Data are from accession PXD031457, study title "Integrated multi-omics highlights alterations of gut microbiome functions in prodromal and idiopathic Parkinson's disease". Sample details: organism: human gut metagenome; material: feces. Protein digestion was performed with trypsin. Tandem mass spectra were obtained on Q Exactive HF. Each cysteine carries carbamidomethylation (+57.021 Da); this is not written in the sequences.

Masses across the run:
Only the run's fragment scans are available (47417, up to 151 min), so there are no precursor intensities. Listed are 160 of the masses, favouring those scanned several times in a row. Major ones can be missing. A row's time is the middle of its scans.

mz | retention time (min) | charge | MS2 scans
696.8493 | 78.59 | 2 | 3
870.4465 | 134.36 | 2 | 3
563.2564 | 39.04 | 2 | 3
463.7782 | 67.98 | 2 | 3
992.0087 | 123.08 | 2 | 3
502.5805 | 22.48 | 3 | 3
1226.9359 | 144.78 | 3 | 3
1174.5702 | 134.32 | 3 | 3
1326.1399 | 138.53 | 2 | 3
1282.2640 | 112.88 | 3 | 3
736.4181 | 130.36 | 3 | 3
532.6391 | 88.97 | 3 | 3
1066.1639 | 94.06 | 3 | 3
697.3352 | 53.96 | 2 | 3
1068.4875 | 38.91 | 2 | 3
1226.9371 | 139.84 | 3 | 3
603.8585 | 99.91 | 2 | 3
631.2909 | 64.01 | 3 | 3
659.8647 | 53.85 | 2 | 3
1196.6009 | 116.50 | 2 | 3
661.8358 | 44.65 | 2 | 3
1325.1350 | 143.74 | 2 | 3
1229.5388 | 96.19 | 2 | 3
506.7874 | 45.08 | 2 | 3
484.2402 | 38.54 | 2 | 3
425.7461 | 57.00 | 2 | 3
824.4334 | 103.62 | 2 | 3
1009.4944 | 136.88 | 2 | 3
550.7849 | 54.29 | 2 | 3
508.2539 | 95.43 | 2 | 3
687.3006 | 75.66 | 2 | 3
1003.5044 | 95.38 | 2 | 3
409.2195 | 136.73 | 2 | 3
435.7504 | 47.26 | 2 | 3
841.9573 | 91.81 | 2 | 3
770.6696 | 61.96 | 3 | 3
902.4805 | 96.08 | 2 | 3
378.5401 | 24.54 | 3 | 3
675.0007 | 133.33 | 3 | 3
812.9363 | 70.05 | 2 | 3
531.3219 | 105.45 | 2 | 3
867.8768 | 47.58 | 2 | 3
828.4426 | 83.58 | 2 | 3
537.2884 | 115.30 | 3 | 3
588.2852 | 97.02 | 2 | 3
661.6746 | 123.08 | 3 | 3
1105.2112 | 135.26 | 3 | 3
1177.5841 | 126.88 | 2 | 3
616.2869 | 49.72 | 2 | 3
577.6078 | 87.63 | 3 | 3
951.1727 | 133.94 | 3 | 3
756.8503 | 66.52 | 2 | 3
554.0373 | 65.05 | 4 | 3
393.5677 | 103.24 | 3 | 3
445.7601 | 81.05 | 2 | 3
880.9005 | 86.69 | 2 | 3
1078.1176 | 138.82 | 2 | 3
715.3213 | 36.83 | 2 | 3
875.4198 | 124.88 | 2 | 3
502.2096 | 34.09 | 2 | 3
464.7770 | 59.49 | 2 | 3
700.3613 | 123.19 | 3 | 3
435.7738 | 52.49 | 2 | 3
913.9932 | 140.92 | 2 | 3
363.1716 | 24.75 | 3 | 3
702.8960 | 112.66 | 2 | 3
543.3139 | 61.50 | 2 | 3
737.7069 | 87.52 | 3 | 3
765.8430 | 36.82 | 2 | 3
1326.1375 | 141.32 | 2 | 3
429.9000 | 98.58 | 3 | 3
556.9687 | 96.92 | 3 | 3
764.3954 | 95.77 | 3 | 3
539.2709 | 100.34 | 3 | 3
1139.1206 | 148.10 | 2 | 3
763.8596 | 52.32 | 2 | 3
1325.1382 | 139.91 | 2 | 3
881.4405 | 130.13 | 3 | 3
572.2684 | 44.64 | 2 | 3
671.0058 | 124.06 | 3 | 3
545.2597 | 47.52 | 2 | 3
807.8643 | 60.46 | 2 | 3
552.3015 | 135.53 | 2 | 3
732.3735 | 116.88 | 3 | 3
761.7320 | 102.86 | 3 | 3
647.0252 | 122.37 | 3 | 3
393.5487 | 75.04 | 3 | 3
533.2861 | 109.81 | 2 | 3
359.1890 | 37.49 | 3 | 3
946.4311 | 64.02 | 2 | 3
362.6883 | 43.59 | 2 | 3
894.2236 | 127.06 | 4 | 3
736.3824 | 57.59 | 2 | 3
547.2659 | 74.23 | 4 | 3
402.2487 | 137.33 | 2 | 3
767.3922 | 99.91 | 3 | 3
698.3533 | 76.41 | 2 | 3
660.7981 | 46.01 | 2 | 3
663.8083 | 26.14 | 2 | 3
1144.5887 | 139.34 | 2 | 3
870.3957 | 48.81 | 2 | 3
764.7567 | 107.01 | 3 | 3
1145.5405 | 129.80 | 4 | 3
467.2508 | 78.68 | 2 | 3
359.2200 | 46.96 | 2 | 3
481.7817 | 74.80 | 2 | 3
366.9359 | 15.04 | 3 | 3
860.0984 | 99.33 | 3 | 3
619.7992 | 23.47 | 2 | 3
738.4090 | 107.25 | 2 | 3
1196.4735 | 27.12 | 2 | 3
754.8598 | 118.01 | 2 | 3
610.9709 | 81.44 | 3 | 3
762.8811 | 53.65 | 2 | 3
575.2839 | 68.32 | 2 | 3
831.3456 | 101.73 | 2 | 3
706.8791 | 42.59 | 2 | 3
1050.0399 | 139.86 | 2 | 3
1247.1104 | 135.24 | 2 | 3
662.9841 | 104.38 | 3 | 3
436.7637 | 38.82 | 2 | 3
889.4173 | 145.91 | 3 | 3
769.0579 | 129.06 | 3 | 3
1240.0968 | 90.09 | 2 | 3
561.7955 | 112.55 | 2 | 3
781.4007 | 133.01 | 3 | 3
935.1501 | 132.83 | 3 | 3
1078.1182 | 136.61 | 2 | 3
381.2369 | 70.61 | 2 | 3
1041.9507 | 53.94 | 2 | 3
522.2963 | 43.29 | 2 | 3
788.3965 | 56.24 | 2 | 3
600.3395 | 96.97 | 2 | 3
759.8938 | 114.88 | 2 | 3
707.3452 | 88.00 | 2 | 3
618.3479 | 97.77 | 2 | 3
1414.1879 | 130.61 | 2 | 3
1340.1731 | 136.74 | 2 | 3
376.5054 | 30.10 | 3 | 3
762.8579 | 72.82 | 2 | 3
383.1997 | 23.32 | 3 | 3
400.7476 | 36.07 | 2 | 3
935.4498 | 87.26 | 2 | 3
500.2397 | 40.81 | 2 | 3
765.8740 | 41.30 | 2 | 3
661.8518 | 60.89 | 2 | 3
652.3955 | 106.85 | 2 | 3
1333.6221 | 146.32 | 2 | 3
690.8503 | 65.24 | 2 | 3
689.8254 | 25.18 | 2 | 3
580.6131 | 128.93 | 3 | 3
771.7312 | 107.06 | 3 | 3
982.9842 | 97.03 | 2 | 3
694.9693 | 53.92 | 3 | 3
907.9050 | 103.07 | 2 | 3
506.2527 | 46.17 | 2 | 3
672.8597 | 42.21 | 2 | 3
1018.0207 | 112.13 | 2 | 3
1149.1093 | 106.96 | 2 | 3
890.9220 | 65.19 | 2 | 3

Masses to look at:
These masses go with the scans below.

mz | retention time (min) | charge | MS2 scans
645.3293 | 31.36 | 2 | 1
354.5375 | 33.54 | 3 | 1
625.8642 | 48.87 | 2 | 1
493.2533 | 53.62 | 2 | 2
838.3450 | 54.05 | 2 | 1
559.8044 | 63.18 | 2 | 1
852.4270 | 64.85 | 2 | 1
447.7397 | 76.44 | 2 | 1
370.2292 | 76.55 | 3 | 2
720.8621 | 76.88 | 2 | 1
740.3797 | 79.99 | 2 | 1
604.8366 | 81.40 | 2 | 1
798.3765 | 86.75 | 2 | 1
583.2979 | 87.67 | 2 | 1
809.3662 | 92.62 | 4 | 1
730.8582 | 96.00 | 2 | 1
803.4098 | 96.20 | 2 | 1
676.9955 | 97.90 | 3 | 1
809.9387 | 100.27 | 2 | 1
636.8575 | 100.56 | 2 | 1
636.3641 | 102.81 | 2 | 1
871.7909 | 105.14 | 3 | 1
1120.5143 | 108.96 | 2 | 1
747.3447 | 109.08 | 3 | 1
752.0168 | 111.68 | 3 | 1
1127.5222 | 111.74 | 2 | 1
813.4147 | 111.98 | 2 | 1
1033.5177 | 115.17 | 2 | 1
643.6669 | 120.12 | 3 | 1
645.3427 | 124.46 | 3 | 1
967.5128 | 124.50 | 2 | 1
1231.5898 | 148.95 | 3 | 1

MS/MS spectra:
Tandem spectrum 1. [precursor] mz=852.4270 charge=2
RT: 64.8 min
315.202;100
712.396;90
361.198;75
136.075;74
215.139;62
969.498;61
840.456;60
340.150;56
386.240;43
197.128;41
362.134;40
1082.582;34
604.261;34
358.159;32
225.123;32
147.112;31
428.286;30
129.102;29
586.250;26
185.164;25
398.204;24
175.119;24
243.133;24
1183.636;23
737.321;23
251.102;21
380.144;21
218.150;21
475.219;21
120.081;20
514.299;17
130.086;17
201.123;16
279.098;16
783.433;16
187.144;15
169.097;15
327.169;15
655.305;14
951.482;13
Annotation:
129.102  y1-18
130.086  y1-17
136.075  Imm-Y
147.112  y1
169.097  int. AP
201.123  y2-17
215.139  a2
218.150  y2
225.123  b2-18
243.133  b2
251.102  int. DY-28
279.098  int. DY
315.202  y3
340.150  b3-18
358.159  b3
362.134  int. DYT-18
380.144  int. DYT
386.240  y4
398.204  int. PTGAA
514.299  y6
604.261  b5-18
712.396  y8
783.433  y9
840.456  y10
951.482  y11-18
969.498  y11
1082.582  y12
1183.636  y13
Peptide matches:
1. EIDYTIEGAPTGAAPAK [0.99]

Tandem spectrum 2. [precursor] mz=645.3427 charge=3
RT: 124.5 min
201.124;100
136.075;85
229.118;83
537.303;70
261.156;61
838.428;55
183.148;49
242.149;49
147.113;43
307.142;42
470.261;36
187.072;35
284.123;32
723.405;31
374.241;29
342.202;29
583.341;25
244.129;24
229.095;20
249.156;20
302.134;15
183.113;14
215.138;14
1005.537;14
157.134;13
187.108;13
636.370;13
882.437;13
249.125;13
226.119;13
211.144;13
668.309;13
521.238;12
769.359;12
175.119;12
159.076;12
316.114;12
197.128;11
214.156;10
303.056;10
Annotation:
136.075  Imm-Y
147.113  y1
159.076  int. GE-28
187.072  int. GE
187.108  int. SV
201.124  a2
214.156  int. IQ-28
229.118  b2
242.149  int. IQ
244.129  y2-17
261.156  y2
284.123  int. VDS-18
302.134  int. VDS
316.114  int. GEE
342.202  b3
374.241  y3
470.261  b4
537.303  y4
583.341  b5
636.370  y5
723.405  y6
838.428  y7
Peptide matches:
1. DLIQIVGEEVDSVYLNK [0.99]

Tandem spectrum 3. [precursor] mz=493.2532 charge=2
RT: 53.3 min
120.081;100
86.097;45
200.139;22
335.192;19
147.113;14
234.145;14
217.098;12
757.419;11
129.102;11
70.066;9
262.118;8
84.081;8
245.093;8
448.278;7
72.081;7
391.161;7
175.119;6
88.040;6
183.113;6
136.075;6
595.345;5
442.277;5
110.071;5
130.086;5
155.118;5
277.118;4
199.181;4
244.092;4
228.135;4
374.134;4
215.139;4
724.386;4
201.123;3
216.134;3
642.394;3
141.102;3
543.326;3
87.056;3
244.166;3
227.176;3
Annotation:
84.081  Imm-K-17
86.097  Imm-L/I
87.056  Imm-N
120.081  Imm-F
129.102  y1-18
130.086  y1-17
147.113  y1
215.139  int. IT
216.134  y2-18
234.145  y2
244.092  int. NE
245.093  b2-17
262.118  b2
277.118  int. EF
335.192  y3
374.134  b3-17
391.161  b3
448.278  y4
595.345  y5
724.386  y6
Peptide matches:
1. FNEFITSK [0.99]

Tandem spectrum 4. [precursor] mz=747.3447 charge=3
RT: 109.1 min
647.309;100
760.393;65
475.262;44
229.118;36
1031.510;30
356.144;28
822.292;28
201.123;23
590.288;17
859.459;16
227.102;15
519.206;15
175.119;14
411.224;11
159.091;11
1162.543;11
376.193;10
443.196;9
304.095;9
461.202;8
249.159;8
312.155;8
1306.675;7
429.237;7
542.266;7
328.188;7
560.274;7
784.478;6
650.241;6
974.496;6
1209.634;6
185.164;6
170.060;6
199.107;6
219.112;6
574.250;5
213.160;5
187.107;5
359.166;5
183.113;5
Annotation:
175.119  y1
185.164  int. VI-28
199.107  int. PE-28
201.123  a2
213.160  int. VI
227.102  int. PE
229.118  b2
304.095  int. MGD
328.188  b3
356.144  int. PEE
359.166  y3-17
376.193  y3
411.224  b4-18
429.237  b4
461.202  int. EVTM
475.262  y4
519.206  int. PEEY
542.266  b5-18
560.274  b5
590.288  y5
647.309  y6
760.393  y7
859.459  y8
974.496  y9
1031.510  y10
1162.543  y11
Peptide matches:
1. VEVTMPEEYMGDVIGDVNSR [0.99]

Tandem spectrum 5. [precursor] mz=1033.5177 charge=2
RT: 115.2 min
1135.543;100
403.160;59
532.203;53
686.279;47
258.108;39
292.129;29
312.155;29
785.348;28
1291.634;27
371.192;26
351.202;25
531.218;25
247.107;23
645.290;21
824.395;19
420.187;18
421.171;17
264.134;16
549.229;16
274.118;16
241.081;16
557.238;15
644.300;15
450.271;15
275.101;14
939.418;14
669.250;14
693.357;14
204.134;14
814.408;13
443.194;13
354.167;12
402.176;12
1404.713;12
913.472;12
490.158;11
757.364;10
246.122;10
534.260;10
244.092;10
Annotation:
204.134  y2
244.092  int. NE
258.108  int. QE
264.134  a2
274.118  b2-18
275.101  b2-17
292.129  b2
312.155  int. PVD
351.202  y3
371.192  int. QEL
402.176  b3-18
403.160  b3-17
420.187  b3
421.171  int. YQE
443.194  int. PVDM
450.271  y4
490.158  int. DMNE
531.218  b4-18
532.203  b4-17
549.229  b4
557.238  int. PVDMN
644.300  b5-18
645.290  b5-17
686.279  int. PVDMNE
693.357  y6
814.408  b7-18
824.395  y7
913.472  b8-18
939.418  y8
1135.543  y10
1291.634  y12
1404.713  y13
Peptide matches:
1. QYQELLGVPVDMNEVFGK [0.99]

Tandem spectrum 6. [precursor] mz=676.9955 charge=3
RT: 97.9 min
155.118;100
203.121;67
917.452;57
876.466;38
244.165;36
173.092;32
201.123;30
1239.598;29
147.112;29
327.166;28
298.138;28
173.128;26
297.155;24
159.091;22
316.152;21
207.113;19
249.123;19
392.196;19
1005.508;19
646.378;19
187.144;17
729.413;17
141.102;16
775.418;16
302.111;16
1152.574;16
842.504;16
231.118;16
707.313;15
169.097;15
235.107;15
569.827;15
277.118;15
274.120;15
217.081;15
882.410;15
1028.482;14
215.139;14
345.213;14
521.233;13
Annotation:
147.112  y1
159.091  Imm-W
203.121  a2
231.118  b2
298.138  int. DTV-18
316.152  int. DTV
392.196  y3
521.233  y4
707.313  y5
917.452  y7
1028.482  y8-17
1239.598  y10
Peptide matches:
1. VMDTVLMGHQPLWENMK [0.90]

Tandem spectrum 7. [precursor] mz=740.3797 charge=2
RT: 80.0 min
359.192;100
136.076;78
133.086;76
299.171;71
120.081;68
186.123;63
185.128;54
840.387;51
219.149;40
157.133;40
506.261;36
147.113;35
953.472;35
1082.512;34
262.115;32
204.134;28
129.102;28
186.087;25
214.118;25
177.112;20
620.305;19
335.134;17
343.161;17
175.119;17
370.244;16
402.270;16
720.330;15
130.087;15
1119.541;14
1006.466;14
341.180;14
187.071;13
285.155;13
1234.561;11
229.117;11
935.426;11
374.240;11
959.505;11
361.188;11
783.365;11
Annotation:
120.081  Imm-F
129.102  y1-18
130.087  y1-17
136.076  Imm-Y
147.113  y1
157.133  a2
185.128  b2
186.087  int. AN
186.123  int. NV-28
214.118  int. NV
229.117  int. VE
285.155  int. ANV
299.171  b3
335.134  int. GYN
341.180  y3-18
343.161  int. NVE
359.192  y3
506.261  y4
620.305  y5
783.365  y6
840.387  y7
953.472  y8
1082.512  y9
Peptide matches:
1. IANVELGYNFPDK [0.99]
Probably mixed in: VFDCEEDAIAAIK [z=2] - y4 402.270, y9 959.505, y10 1119.541, y11 1234.561

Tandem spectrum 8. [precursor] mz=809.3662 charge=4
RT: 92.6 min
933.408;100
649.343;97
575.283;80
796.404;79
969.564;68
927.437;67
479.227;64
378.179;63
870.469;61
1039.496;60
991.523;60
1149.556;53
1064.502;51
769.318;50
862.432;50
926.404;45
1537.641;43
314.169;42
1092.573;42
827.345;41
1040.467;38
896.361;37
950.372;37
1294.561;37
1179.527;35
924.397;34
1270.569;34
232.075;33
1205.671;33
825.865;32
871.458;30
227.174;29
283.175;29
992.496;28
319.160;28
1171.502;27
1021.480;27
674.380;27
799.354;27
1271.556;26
Annotation:
232.075  int. CA
378.179  y3
479.227  y4
575.283  y5-17
649.343  y6
769.318  y13^2+
796.404  y7
799.354  y22^3+
825.865  y14^2+
924.397  y17-18^2+
926.404  b8
927.437  y8
933.408  y17^2+
1021.480  b9-18
1039.496  b9
1064.502  y9
1179.527  y10
1270.569  b11
1294.561  y11
1537.641  y13
Peptide matches:
1. VLTNCHNSLCAVGGTINEDDHMFGLTCAK [0.99]

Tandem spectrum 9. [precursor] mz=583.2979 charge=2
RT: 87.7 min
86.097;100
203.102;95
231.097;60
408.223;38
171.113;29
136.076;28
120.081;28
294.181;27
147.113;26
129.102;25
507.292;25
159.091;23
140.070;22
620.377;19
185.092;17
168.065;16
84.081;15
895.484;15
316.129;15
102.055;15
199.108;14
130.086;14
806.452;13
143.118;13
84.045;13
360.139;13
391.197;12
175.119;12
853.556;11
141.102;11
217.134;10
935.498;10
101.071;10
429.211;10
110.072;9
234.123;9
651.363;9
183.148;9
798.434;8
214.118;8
Annotation:
84.045  Imm-E-18
84.081  Imm-K-17
86.097  Imm-L/I
102.055  Imm-E
120.081  Imm-F
129.102  y1-18
130.086  y1-17
147.113  y1
159.091  Imm-W
203.102  a2
214.118  int. VN
231.097  b2
294.181  y2
316.129  int. EW
360.139  b3
391.197  y3-17
408.223  y3
429.211  int. EWL
507.292  y4
620.377  y5
806.452  y6
935.498  y7
Peptide matches:
1. TEEWLVNFK [0.99]

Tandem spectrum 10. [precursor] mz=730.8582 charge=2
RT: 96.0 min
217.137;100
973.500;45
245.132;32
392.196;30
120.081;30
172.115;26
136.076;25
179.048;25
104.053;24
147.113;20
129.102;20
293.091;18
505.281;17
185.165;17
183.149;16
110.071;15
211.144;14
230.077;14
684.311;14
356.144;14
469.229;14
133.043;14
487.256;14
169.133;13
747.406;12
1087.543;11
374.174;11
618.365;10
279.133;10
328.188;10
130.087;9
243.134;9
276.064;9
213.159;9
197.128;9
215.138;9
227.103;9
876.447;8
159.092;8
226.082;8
Annotation:
104.053  Imm-M
129.102  y1-18
130.087  y1-17
147.113  y1
215.138  int. LE-28
217.137  a2
227.103  int. PE
243.134  int. LE
245.132  b2
356.144  int. PEE
374.174  b3
392.196  y4
469.229  int. PEEL
487.256  y9^2+
505.281  y5
618.365  y6
747.406  y7
876.447  y8
973.500  y9
1087.543  y10
Peptide matches:
1. MLENPEELIGGMK [0.99]

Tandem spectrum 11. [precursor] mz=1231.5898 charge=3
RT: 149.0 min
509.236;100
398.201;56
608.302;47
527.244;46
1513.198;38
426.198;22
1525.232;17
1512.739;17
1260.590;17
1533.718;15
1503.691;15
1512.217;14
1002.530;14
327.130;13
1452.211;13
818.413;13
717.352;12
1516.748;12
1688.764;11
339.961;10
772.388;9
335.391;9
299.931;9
Annotation: -
Peptide matches: unassigned

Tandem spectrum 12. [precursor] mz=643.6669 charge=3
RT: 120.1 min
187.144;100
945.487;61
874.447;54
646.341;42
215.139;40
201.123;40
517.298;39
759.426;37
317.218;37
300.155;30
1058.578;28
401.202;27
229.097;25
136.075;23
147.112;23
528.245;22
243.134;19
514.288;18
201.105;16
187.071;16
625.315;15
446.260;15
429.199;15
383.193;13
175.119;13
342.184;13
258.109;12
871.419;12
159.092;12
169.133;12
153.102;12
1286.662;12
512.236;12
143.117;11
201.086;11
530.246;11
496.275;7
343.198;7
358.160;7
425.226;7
Annotation:
147.112  y1
187.071  int. AD
187.144  a2
201.086  int. EA
215.139  b2
243.134  int. LE
258.109  int. AEG
300.155  int. LAD
317.218  y3
342.184  int. PML
358.160  int. DLE
383.193  b4-18
401.202  b4
429.199  int. ADLE
446.260  y4
496.275  b5-18
514.288  b5
517.298  y5
528.245  int. PMLAD
625.315  b6-18
646.341  y6
759.426  y7
871.419  b8
874.447  y8
945.487  y9
1058.578  y10
1286.662  y12
Peptide matches:
1. TLADLEPMLADLEAEGLK [0.99]

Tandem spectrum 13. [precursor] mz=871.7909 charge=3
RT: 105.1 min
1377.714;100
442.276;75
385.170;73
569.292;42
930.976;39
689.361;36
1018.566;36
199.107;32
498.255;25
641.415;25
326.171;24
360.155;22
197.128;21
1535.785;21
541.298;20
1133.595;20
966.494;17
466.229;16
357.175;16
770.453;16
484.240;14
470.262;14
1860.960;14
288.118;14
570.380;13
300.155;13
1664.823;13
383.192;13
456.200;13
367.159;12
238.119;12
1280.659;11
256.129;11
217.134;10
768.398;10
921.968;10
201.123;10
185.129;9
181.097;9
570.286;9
Annotation:
181.097  int. PT-18
185.129  b2
197.128  int. PV
199.107  int. PT
238.119  int. PTG-18
256.129  int. PTG
288.118  int. TGE
300.155  int. GEI
326.171  int. PVE
360.155  int. PFD
383.192  int. PVEG
385.170  int. PTGE
442.276  y4
484.240  int. PVEGT
498.255  int. PTGEI
541.298  a6
569.292  b6
641.415  y6
689.361  y12^2+
768.398  y14^2+
770.453  y7
921.968  y17-18^2+
930.976  y17^2+
966.494  y18^2+
1018.566  y9
1133.595  y10
1280.659  y11
1377.714  y12
1535.785  y14
1664.823  y15
1860.960  y17
Peptide matches:
1. AIPTGEIAPVEGTPFDFTEAKPIGR [0.99]

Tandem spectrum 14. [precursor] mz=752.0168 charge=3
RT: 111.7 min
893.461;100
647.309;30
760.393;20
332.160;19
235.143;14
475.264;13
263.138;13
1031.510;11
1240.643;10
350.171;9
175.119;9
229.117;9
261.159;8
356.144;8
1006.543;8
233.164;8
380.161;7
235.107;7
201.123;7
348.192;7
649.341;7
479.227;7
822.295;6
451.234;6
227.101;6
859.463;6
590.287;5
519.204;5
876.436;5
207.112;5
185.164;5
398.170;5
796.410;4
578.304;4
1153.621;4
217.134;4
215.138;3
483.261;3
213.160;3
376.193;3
Annotation:
175.119  y1
201.123  a2
229.117  b2
376.193  y3
475.264  y4
590.287  y5
647.309  y6
760.393  y7
859.463  y8
1031.510  y10
Peptide matches:
1. VEVTMPE[+14.0157]EYMGDVIGDVNSR [0.15]
2. VEVTMPEE[+14.0157]YMGDVIGDVNSR [0.15]

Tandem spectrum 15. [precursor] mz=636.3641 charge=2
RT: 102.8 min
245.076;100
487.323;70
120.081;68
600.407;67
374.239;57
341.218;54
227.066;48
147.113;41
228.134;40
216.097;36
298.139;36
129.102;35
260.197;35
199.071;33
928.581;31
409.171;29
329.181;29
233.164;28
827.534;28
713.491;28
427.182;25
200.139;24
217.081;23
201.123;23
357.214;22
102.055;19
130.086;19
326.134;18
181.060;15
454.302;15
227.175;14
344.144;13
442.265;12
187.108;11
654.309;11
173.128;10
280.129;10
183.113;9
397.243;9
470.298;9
Annotation:
102.055  a1
129.102  y1-18
130.086  y1-17
147.113  y1
173.128  int. VT-28
183.113  int. VT-18
200.139  int. NI-28
201.123  int. VT
216.097  int. TN
217.081  a2
227.066  b2-18
227.175  int. II
228.134  int. NI
245.076  b2
260.197  y2
326.134  b3-18
329.181  int. TNI
341.218  int. NII
344.144  b3
357.214  y3-17
374.239  y3
427.182  b4-18
442.265  int. TNII
454.302  int. NIIL
470.298  y4-17
487.323  y4
600.407  y5
654.309  b6-18
713.491  y6
827.534  y7
928.581  y8
Peptide matches:
1. EDVTNIILNLK [0.99]

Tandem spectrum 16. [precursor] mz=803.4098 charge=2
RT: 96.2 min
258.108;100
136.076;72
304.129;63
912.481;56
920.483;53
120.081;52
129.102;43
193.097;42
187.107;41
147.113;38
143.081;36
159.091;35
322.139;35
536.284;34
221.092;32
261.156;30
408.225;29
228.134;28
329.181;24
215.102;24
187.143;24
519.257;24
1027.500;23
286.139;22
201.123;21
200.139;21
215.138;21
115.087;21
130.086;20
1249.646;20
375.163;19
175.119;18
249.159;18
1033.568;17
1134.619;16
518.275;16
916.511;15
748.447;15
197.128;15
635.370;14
Annotation:
115.087  a2
120.081  Imm-F
129.102  y1-18
130.086  y1-17
143.081  b2
147.113  y1
187.107  int. DV-28
187.143  int. TL-28
197.128  int. TL-18
200.139  int. VQ-28
215.102  int. DV
215.138  int. TL
228.134  int. VQ
258.108  b3
261.156  y2
286.139  int. ADV
408.225  y3
518.275  y4-18
519.257  y4-17
536.284  y4
920.483  y8
1033.568  y9
1134.619  y10
1249.646  y11
Peptide matches:
1. AADVDTLGDLVQFNK [0.99]

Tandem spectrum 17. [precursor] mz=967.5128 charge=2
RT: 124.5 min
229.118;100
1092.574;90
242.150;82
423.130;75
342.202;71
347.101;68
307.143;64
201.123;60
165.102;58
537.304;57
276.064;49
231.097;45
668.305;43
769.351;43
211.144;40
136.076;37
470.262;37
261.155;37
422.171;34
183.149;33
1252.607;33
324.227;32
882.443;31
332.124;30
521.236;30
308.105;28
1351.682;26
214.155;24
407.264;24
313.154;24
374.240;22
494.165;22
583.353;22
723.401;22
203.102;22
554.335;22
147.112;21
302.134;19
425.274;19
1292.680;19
The same neutral mass as scan 2, in a different charge state and at about the same time. Shared peaks include that scan's b3, b4, b5, y1, y2, y3, y4 and y6.
Annotation:
136.076  Imm-Y
147.112  y1
201.123  a2
229.118  b2
261.155  y2
302.134  int. VDS
342.202  b3
374.240  y3
470.262  b4
537.304  y4
583.353  b5
723.401  y6
1252.607  y11
1351.682  y12
Peptide matches:
1. DLIQIVGEEVDSVYLNK [0.99]

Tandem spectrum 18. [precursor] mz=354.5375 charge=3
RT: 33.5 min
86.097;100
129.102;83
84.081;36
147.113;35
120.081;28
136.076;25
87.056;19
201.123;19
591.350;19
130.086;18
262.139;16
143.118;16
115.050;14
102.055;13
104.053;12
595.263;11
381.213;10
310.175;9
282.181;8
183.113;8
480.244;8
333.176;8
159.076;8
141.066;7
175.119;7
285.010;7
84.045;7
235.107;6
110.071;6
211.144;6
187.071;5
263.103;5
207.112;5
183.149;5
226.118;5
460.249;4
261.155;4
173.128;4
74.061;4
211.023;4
Annotation:
74.061  y1^2+
84.045  Imm-E-18
84.081  Imm-K-17
86.097  Imm-L/I
87.056  a2
102.055  Imm-E
115.050  b2
129.102  y1-18
130.086  y1-17
136.076  Imm-Y
147.113  y1
159.076  int. GE-28
183.149  int. PL-28
187.071  int. GE
207.112  int. AY-28
211.144  int. PL
235.107  int. AY
282.181  int. PLA
310.175  y2
381.213  y3
591.350  y5
Peptide matches:
1. GGEVKPLAYK [0.80]

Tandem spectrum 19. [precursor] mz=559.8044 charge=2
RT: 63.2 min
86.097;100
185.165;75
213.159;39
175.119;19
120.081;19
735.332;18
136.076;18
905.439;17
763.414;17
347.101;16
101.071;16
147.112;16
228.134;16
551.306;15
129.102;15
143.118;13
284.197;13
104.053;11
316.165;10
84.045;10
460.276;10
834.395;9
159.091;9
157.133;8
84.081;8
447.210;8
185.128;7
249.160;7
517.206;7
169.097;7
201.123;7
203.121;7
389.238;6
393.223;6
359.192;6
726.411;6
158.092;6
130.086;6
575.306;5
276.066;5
Annotation:
84.045  Imm-E-18
84.081  Imm-K-17
86.097  Imm-L/I
129.102  y1-18
130.086  y1-17
147.112  y1
157.133  int. LA-28
185.128  int. LA
185.165  a2
213.159  b2
276.066  int. CD
284.197  b3
347.101  int. CDA
389.238  y3
460.276  y4
575.306  y5
735.332  y6
834.395  y7
905.439  y8
Peptide matches:
1. VLAVCDALEK isolated at M+1 [0.90]

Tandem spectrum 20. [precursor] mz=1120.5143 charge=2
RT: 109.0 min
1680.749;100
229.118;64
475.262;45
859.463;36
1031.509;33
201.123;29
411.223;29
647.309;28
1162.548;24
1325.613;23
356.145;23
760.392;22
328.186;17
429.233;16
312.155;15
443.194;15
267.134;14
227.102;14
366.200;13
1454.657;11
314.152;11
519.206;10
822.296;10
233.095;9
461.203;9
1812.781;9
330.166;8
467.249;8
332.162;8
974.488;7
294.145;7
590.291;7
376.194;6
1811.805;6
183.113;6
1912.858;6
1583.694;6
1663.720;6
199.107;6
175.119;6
The same neutral mass as scan 4, in a different charge state and at about the same time. Shared peaks include that scan's y4, y5, y6, y7, y8, y9, y10 and y11.
Annotation:
175.119  y1
199.107  int. PE-28
201.123  a2
227.102  int. PE
229.118  b2
233.095  int. TM
312.155  int. EVT-18
314.152  int. VTM-18
328.186  b3
330.166  int. EVT
332.162  int. VTM
356.145  int. PEE
376.194  y3
411.223  b4-18
429.233  b4
461.203  int. EVTM
475.262  y4
519.206  int. PEEY
590.291  y5
647.309  y6
760.392  y7
859.463  y8
974.488  y9
1031.509  y10
1162.548  y11
1325.613  y12
1454.657  y13
1583.694  y14
1663.720  y15-17
1680.749  y15
1811.805  y16
Peptide matches:
1. VEVTMPEEYMGDVIGDVNSR [0.99]

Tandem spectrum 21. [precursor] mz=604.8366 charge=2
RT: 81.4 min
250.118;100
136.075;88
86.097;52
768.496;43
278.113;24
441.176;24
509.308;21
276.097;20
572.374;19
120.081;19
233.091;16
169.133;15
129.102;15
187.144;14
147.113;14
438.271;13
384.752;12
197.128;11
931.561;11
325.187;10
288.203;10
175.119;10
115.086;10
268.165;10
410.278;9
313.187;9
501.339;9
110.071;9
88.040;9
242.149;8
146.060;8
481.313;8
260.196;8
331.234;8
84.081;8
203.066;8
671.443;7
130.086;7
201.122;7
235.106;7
Annotation:
84.081  Imm-K-17
86.097  Imm-L/I
129.102  y1-18
130.086  y1-17
136.075  Imm-Y
147.113  y1
169.133  int. PV-28
197.128  int. PV
242.149  int. AGL
250.118  a2
260.196  y2
268.165  int. PVA
278.113  b2
313.187  int. AGLA
325.187  int. PVAG
331.234  y3
384.752  y8^2+
438.271  int. PVAGL
441.176  b3
501.339  y5
509.308  int. PVAGLA
572.374  y6
671.443  y7
768.496  y8
931.561  y9
Peptide matches:
1. NYYPVAGLALK [0.99]

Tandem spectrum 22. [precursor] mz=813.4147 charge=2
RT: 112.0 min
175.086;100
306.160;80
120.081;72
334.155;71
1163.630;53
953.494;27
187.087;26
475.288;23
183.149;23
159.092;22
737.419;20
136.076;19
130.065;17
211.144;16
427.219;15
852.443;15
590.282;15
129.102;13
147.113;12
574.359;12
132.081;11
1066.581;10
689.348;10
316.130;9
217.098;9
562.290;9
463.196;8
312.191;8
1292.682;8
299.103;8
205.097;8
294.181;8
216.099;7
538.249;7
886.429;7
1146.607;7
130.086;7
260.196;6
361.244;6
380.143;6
Annotation:
120.081  Imm-F
129.102  y1-18
130.086  y1-17
136.076  Imm-Y
147.113  y1
159.092  Imm-W
183.149  int. PL-28
211.144  int. PL
216.099  int. NT
260.196  y2
294.181  int. PLT-18
306.160  a2
312.191  int. PLT
316.130  int. WE
334.155  b2
361.244  y3
380.143  int. TDY
427.219  int. PLTD
463.196  b3
475.288  y4
574.359  y5
590.282  int. PLTDY
689.348  int. PLTDYV
737.419  y6
852.443  y7
953.494  y8
1066.581  y9
1146.607  y10-17
1163.630  y10
1292.682  y11
Peptide matches:
1. FWEPLTDYVNTLK [0.99]

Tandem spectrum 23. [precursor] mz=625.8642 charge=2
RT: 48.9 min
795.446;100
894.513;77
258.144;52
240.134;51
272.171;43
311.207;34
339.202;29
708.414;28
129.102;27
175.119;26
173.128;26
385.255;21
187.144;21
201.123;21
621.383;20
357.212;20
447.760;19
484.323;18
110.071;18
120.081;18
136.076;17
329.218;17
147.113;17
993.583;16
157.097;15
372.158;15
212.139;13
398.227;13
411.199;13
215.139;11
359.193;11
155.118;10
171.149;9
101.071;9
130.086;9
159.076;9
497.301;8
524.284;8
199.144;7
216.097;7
Annotation: -
Peptide matches: unidentified

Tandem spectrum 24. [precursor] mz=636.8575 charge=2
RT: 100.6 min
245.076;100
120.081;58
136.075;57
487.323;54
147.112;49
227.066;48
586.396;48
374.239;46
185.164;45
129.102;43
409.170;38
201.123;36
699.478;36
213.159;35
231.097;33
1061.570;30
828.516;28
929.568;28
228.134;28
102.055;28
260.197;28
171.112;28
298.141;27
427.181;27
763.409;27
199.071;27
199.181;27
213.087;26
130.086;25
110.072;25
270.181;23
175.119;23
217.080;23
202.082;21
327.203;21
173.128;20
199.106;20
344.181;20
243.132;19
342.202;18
Against scan 15, this peptide measures about 0.99 Da heavier. Recurring here: that scan's b2, y1, y2, y3 and y4. Shifted by that mass: scan 15's y7 to 828.516, y8 to 929.568.
Annotation:
102.055  a1
129.102  y1-18
130.086  y1-17
147.112  y1
217.080  a2
227.066  b2-18
245.076  b2
260.197  y2
342.202  int. N[+0.9840]II
374.239  y3
427.181  b4-18
487.323  y4
828.516  y7
929.568  y8
Peptide matches:
1. EDVTN[+0.9840]IILNLK [0.95]

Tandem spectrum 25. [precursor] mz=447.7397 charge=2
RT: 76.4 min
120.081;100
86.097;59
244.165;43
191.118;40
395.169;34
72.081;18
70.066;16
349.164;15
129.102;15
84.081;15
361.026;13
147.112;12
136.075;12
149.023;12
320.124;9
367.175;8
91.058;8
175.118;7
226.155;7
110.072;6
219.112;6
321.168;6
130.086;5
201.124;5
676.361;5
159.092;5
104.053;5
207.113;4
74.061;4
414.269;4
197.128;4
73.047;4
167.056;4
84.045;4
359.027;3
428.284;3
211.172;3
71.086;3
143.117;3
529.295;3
Annotation:
70.066  Imm-P
84.081  Imm-K-17
86.097  Imm-L/I
120.081  Imm-F
129.102  y1-18
130.086  y1-17
147.112  y1
191.118  a2
219.112  b2
226.155  y2-18
244.165  y2
320.124  int. FDG
414.269  y4
529.295  y5
676.361  y6
Peptide matches:
1. AFFDGLPK [0.85]

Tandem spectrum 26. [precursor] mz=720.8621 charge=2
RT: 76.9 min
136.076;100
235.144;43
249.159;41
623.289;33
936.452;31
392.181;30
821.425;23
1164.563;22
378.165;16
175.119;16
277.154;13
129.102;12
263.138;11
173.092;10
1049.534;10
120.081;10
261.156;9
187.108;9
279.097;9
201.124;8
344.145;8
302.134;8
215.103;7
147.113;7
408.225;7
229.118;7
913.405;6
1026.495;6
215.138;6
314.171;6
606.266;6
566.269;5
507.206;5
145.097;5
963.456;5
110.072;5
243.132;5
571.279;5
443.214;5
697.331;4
Annotation:
136.076  Imm-Y
175.119  y1
187.108  int. DV-28
201.124  int. DI-28
215.103  int. DV
229.118  int. DI
249.159  a2
277.154  b2
279.097  int. YD
314.171  int. DVV
344.145  int. DID
392.181  b3
443.214  int. DIDV
507.206  int. YDID
566.269  y4
606.266  y5-17
623.289  y5
821.425  y7
936.452  y8
1049.534  y9
1164.563  y10
Peptide matches:
1. LYDIDVVGYNNR [0.99]

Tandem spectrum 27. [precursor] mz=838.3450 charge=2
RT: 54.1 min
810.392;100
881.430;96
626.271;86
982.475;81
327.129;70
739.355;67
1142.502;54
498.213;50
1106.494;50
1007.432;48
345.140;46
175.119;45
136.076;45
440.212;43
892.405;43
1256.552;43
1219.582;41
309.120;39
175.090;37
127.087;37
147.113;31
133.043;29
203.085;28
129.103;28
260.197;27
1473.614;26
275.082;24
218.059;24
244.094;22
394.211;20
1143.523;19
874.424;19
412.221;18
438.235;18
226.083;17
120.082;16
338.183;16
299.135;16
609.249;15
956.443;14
Annotation:
133.043  Imm-C(cam)
136.076  Imm-Y
175.090  a2
175.119  y1
203.085  b2
218.059  int. GC
275.082  int. CN
338.183  y2
498.213  y3
609.249  y4-17
626.271  y4
739.355  y5
810.392  y6
881.430  y7
982.475  y8
1142.502  y9
1256.552  y10
1473.614  y12
Peptide matches:
1. AMGCNCTAAIQCYR [0.99]

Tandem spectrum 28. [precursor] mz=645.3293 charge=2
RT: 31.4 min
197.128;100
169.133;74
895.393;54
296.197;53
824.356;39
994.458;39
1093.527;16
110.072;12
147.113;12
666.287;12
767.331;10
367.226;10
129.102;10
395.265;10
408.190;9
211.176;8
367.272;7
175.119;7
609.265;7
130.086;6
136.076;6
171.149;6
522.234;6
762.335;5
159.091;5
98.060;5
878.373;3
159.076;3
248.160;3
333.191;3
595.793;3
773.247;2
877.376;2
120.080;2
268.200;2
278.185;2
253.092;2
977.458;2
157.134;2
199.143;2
Annotation:
129.102  y1-18
130.086  y1-17
147.113  y1
159.076  int. GT
169.133  a2
171.149  int. VV-28
197.128  b2
199.143  int. VV
248.160  y2
268.200  a3
278.185  b3-18
296.197  b3
367.272  a4
395.265  b4
408.190  y3
522.234  y4
595.793  y12^2+
609.265  y5
666.287  y6
767.331  y7
824.356  y8
877.376  y9-18
878.373  y9-17
895.393  y9
994.458  y10
1093.527  y11
Peptide matches:
1. VPVVAGTGSNCTK [0.99]

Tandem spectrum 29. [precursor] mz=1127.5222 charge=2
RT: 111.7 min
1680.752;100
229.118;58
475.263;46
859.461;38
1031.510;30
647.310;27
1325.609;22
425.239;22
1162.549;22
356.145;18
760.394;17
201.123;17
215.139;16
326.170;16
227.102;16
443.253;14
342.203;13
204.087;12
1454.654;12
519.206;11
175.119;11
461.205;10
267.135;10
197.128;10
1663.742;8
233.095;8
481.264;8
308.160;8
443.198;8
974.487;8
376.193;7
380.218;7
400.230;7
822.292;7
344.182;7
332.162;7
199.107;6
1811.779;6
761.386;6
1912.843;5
Annotation:
175.119  y1
199.107  int. PE-28
201.123  int. VT
215.139  a2
227.102  int. PE
233.095  int. TM
326.170  int. E[+14.0157]VT-18
332.162  int. VTM
342.203  b3
344.182  int. E[+14.0157]VT
356.145  int. PEE
376.193  y3
425.239  b4-18
443.253  b4
475.263  y4
519.206  int. PEEY
647.310  y6
760.394  y7
859.461  y8
974.487  y9
1031.510  y10
1162.549  y11
1325.609  y12
1454.654  y13
1663.742  y15-17
1680.752  y15
1811.779  y16
1912.843  y17
Peptide matches:
1. VE[+14.0157]VTMPEEYMGDVIGDVNSR [0.30]

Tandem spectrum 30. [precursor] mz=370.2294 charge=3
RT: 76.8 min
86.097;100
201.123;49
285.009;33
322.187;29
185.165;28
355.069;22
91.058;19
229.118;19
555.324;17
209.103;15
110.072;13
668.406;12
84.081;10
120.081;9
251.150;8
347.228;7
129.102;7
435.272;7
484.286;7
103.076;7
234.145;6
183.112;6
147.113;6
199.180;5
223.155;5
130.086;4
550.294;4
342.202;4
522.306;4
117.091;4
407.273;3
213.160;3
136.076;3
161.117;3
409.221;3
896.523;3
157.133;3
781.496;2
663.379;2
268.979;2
Annotation:
84.081  Imm-K-17
86.097  Imm-L/I
110.072  Imm-H
129.102  y1-18
130.086  y1-17
147.113  y1
183.112  int. IS-18
185.165  a2
201.123  int. IS
209.103  int. AH
213.160  b2
223.155  int. HI-28
229.118  int. LD
234.145  y2
251.150  int. HI
322.187  int. IAH
342.202  int. LDL
347.228  y3
409.221  int. AHIS
435.272  int. LIAH
484.286  y4
555.324  y5
668.406  y6
781.496  y7
896.523  y8
Peptide matches:
1. VLDLIAHISK [0.99]

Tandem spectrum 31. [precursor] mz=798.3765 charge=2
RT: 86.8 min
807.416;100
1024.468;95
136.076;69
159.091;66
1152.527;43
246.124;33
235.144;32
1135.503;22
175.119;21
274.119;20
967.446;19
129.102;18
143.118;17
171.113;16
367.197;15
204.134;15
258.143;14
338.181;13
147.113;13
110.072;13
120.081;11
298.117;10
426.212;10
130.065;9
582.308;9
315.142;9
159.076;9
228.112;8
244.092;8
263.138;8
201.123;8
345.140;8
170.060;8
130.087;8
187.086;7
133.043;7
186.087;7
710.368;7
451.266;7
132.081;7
Annotation:
133.043  Imm-C(cam)
136.076  Imm-Y
143.118  a2
159.091  Imm-W
171.113  b2
175.119  y1
186.087  int. QG
201.123  int. LS
246.124  int. SW-28
258.143  b3
274.119  int. SW
315.142  int. WQ
338.181  y2
426.212  b4-18
451.266  y3
582.308  y4
710.368  y6
807.416  y7
967.446  y8
1024.468  y9
1135.503  y10-17
1152.527  y10
Peptide matches:
1. GLSWQGCPGAMIYR [0.99]

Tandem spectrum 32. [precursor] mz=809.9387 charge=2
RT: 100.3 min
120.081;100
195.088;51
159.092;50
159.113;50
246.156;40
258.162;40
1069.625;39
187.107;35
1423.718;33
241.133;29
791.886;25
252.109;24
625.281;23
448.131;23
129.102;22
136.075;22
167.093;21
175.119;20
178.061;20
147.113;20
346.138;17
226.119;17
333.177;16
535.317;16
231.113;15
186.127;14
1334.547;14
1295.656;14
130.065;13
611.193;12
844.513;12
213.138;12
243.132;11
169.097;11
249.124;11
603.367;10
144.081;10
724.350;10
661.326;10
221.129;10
Annotation:
120.081  Imm-F
129.102  y1-18
147.113  y1
159.113  a2
169.097  b2-18
187.107  b2
535.317  y9^2+
603.367  y5
844.513  y7
1069.625  y9
Peptide matches:
1. SVFTDPQLQTLIEK [0.90]

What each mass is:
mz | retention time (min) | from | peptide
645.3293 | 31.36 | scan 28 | VPVVAGTGSNCTK
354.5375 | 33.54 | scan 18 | GGEVKPLAYK (uncertain)
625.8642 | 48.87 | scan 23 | no label
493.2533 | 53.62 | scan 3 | FNEFITSK
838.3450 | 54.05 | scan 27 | AMGCNCTAAIQCYR
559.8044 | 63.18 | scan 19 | VLAVCDALEK isolated at M+1
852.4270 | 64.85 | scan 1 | EIDYTIEGAPTGAAPAK
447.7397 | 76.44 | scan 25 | AFFDGLPK
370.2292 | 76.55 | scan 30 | VLDLIAHISK
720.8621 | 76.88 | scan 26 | LYDIDVVGYNNR
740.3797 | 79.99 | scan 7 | IANVELGYNFPDK
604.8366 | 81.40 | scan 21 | NYYPVAGLALK
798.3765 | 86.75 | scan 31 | GLSWQGCPGAMIYR
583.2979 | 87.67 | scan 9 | TEEWLVNFK
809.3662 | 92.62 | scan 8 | VLTNCHNSLCAVGGTINEDDHMFGLTCAK
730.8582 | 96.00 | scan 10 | MLENPEELIGGMK
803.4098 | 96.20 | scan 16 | AADVDTLGDLVQFNK
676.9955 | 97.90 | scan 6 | VMDTVLMGHQPLWENMK
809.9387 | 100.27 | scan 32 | SVFTDPQLQTLIEK
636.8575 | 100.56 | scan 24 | EDVTN[+0.9840]IILNLK
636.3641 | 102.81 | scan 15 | EDVTNIILNLK
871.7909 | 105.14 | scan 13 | AIPTGEIAPVEGTPFDFTEAKPIGR
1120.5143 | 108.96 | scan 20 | VEVTMPEEYMGDVIGDVNSR
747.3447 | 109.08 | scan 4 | VEVTMPEEYMGDVIGDVNSR
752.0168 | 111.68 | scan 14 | VEVTMPE[+14.0157]EYMGDVIGDVNSR (only a guess)
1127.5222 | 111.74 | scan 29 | VE[+14.0157]VTMPEEYMGDVIGDVNSR (only a guess)
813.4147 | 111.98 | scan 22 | FWEPLTDYVNTLK
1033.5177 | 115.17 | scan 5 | QYQELLGVPVDMNEVFGK
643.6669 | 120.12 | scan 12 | TLADLEPMLADLEAEGLK
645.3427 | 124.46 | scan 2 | DLIQIVGEEVDSVYLNK
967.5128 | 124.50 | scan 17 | DLIQIVGEEVDSVYLNK
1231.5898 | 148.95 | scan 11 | no label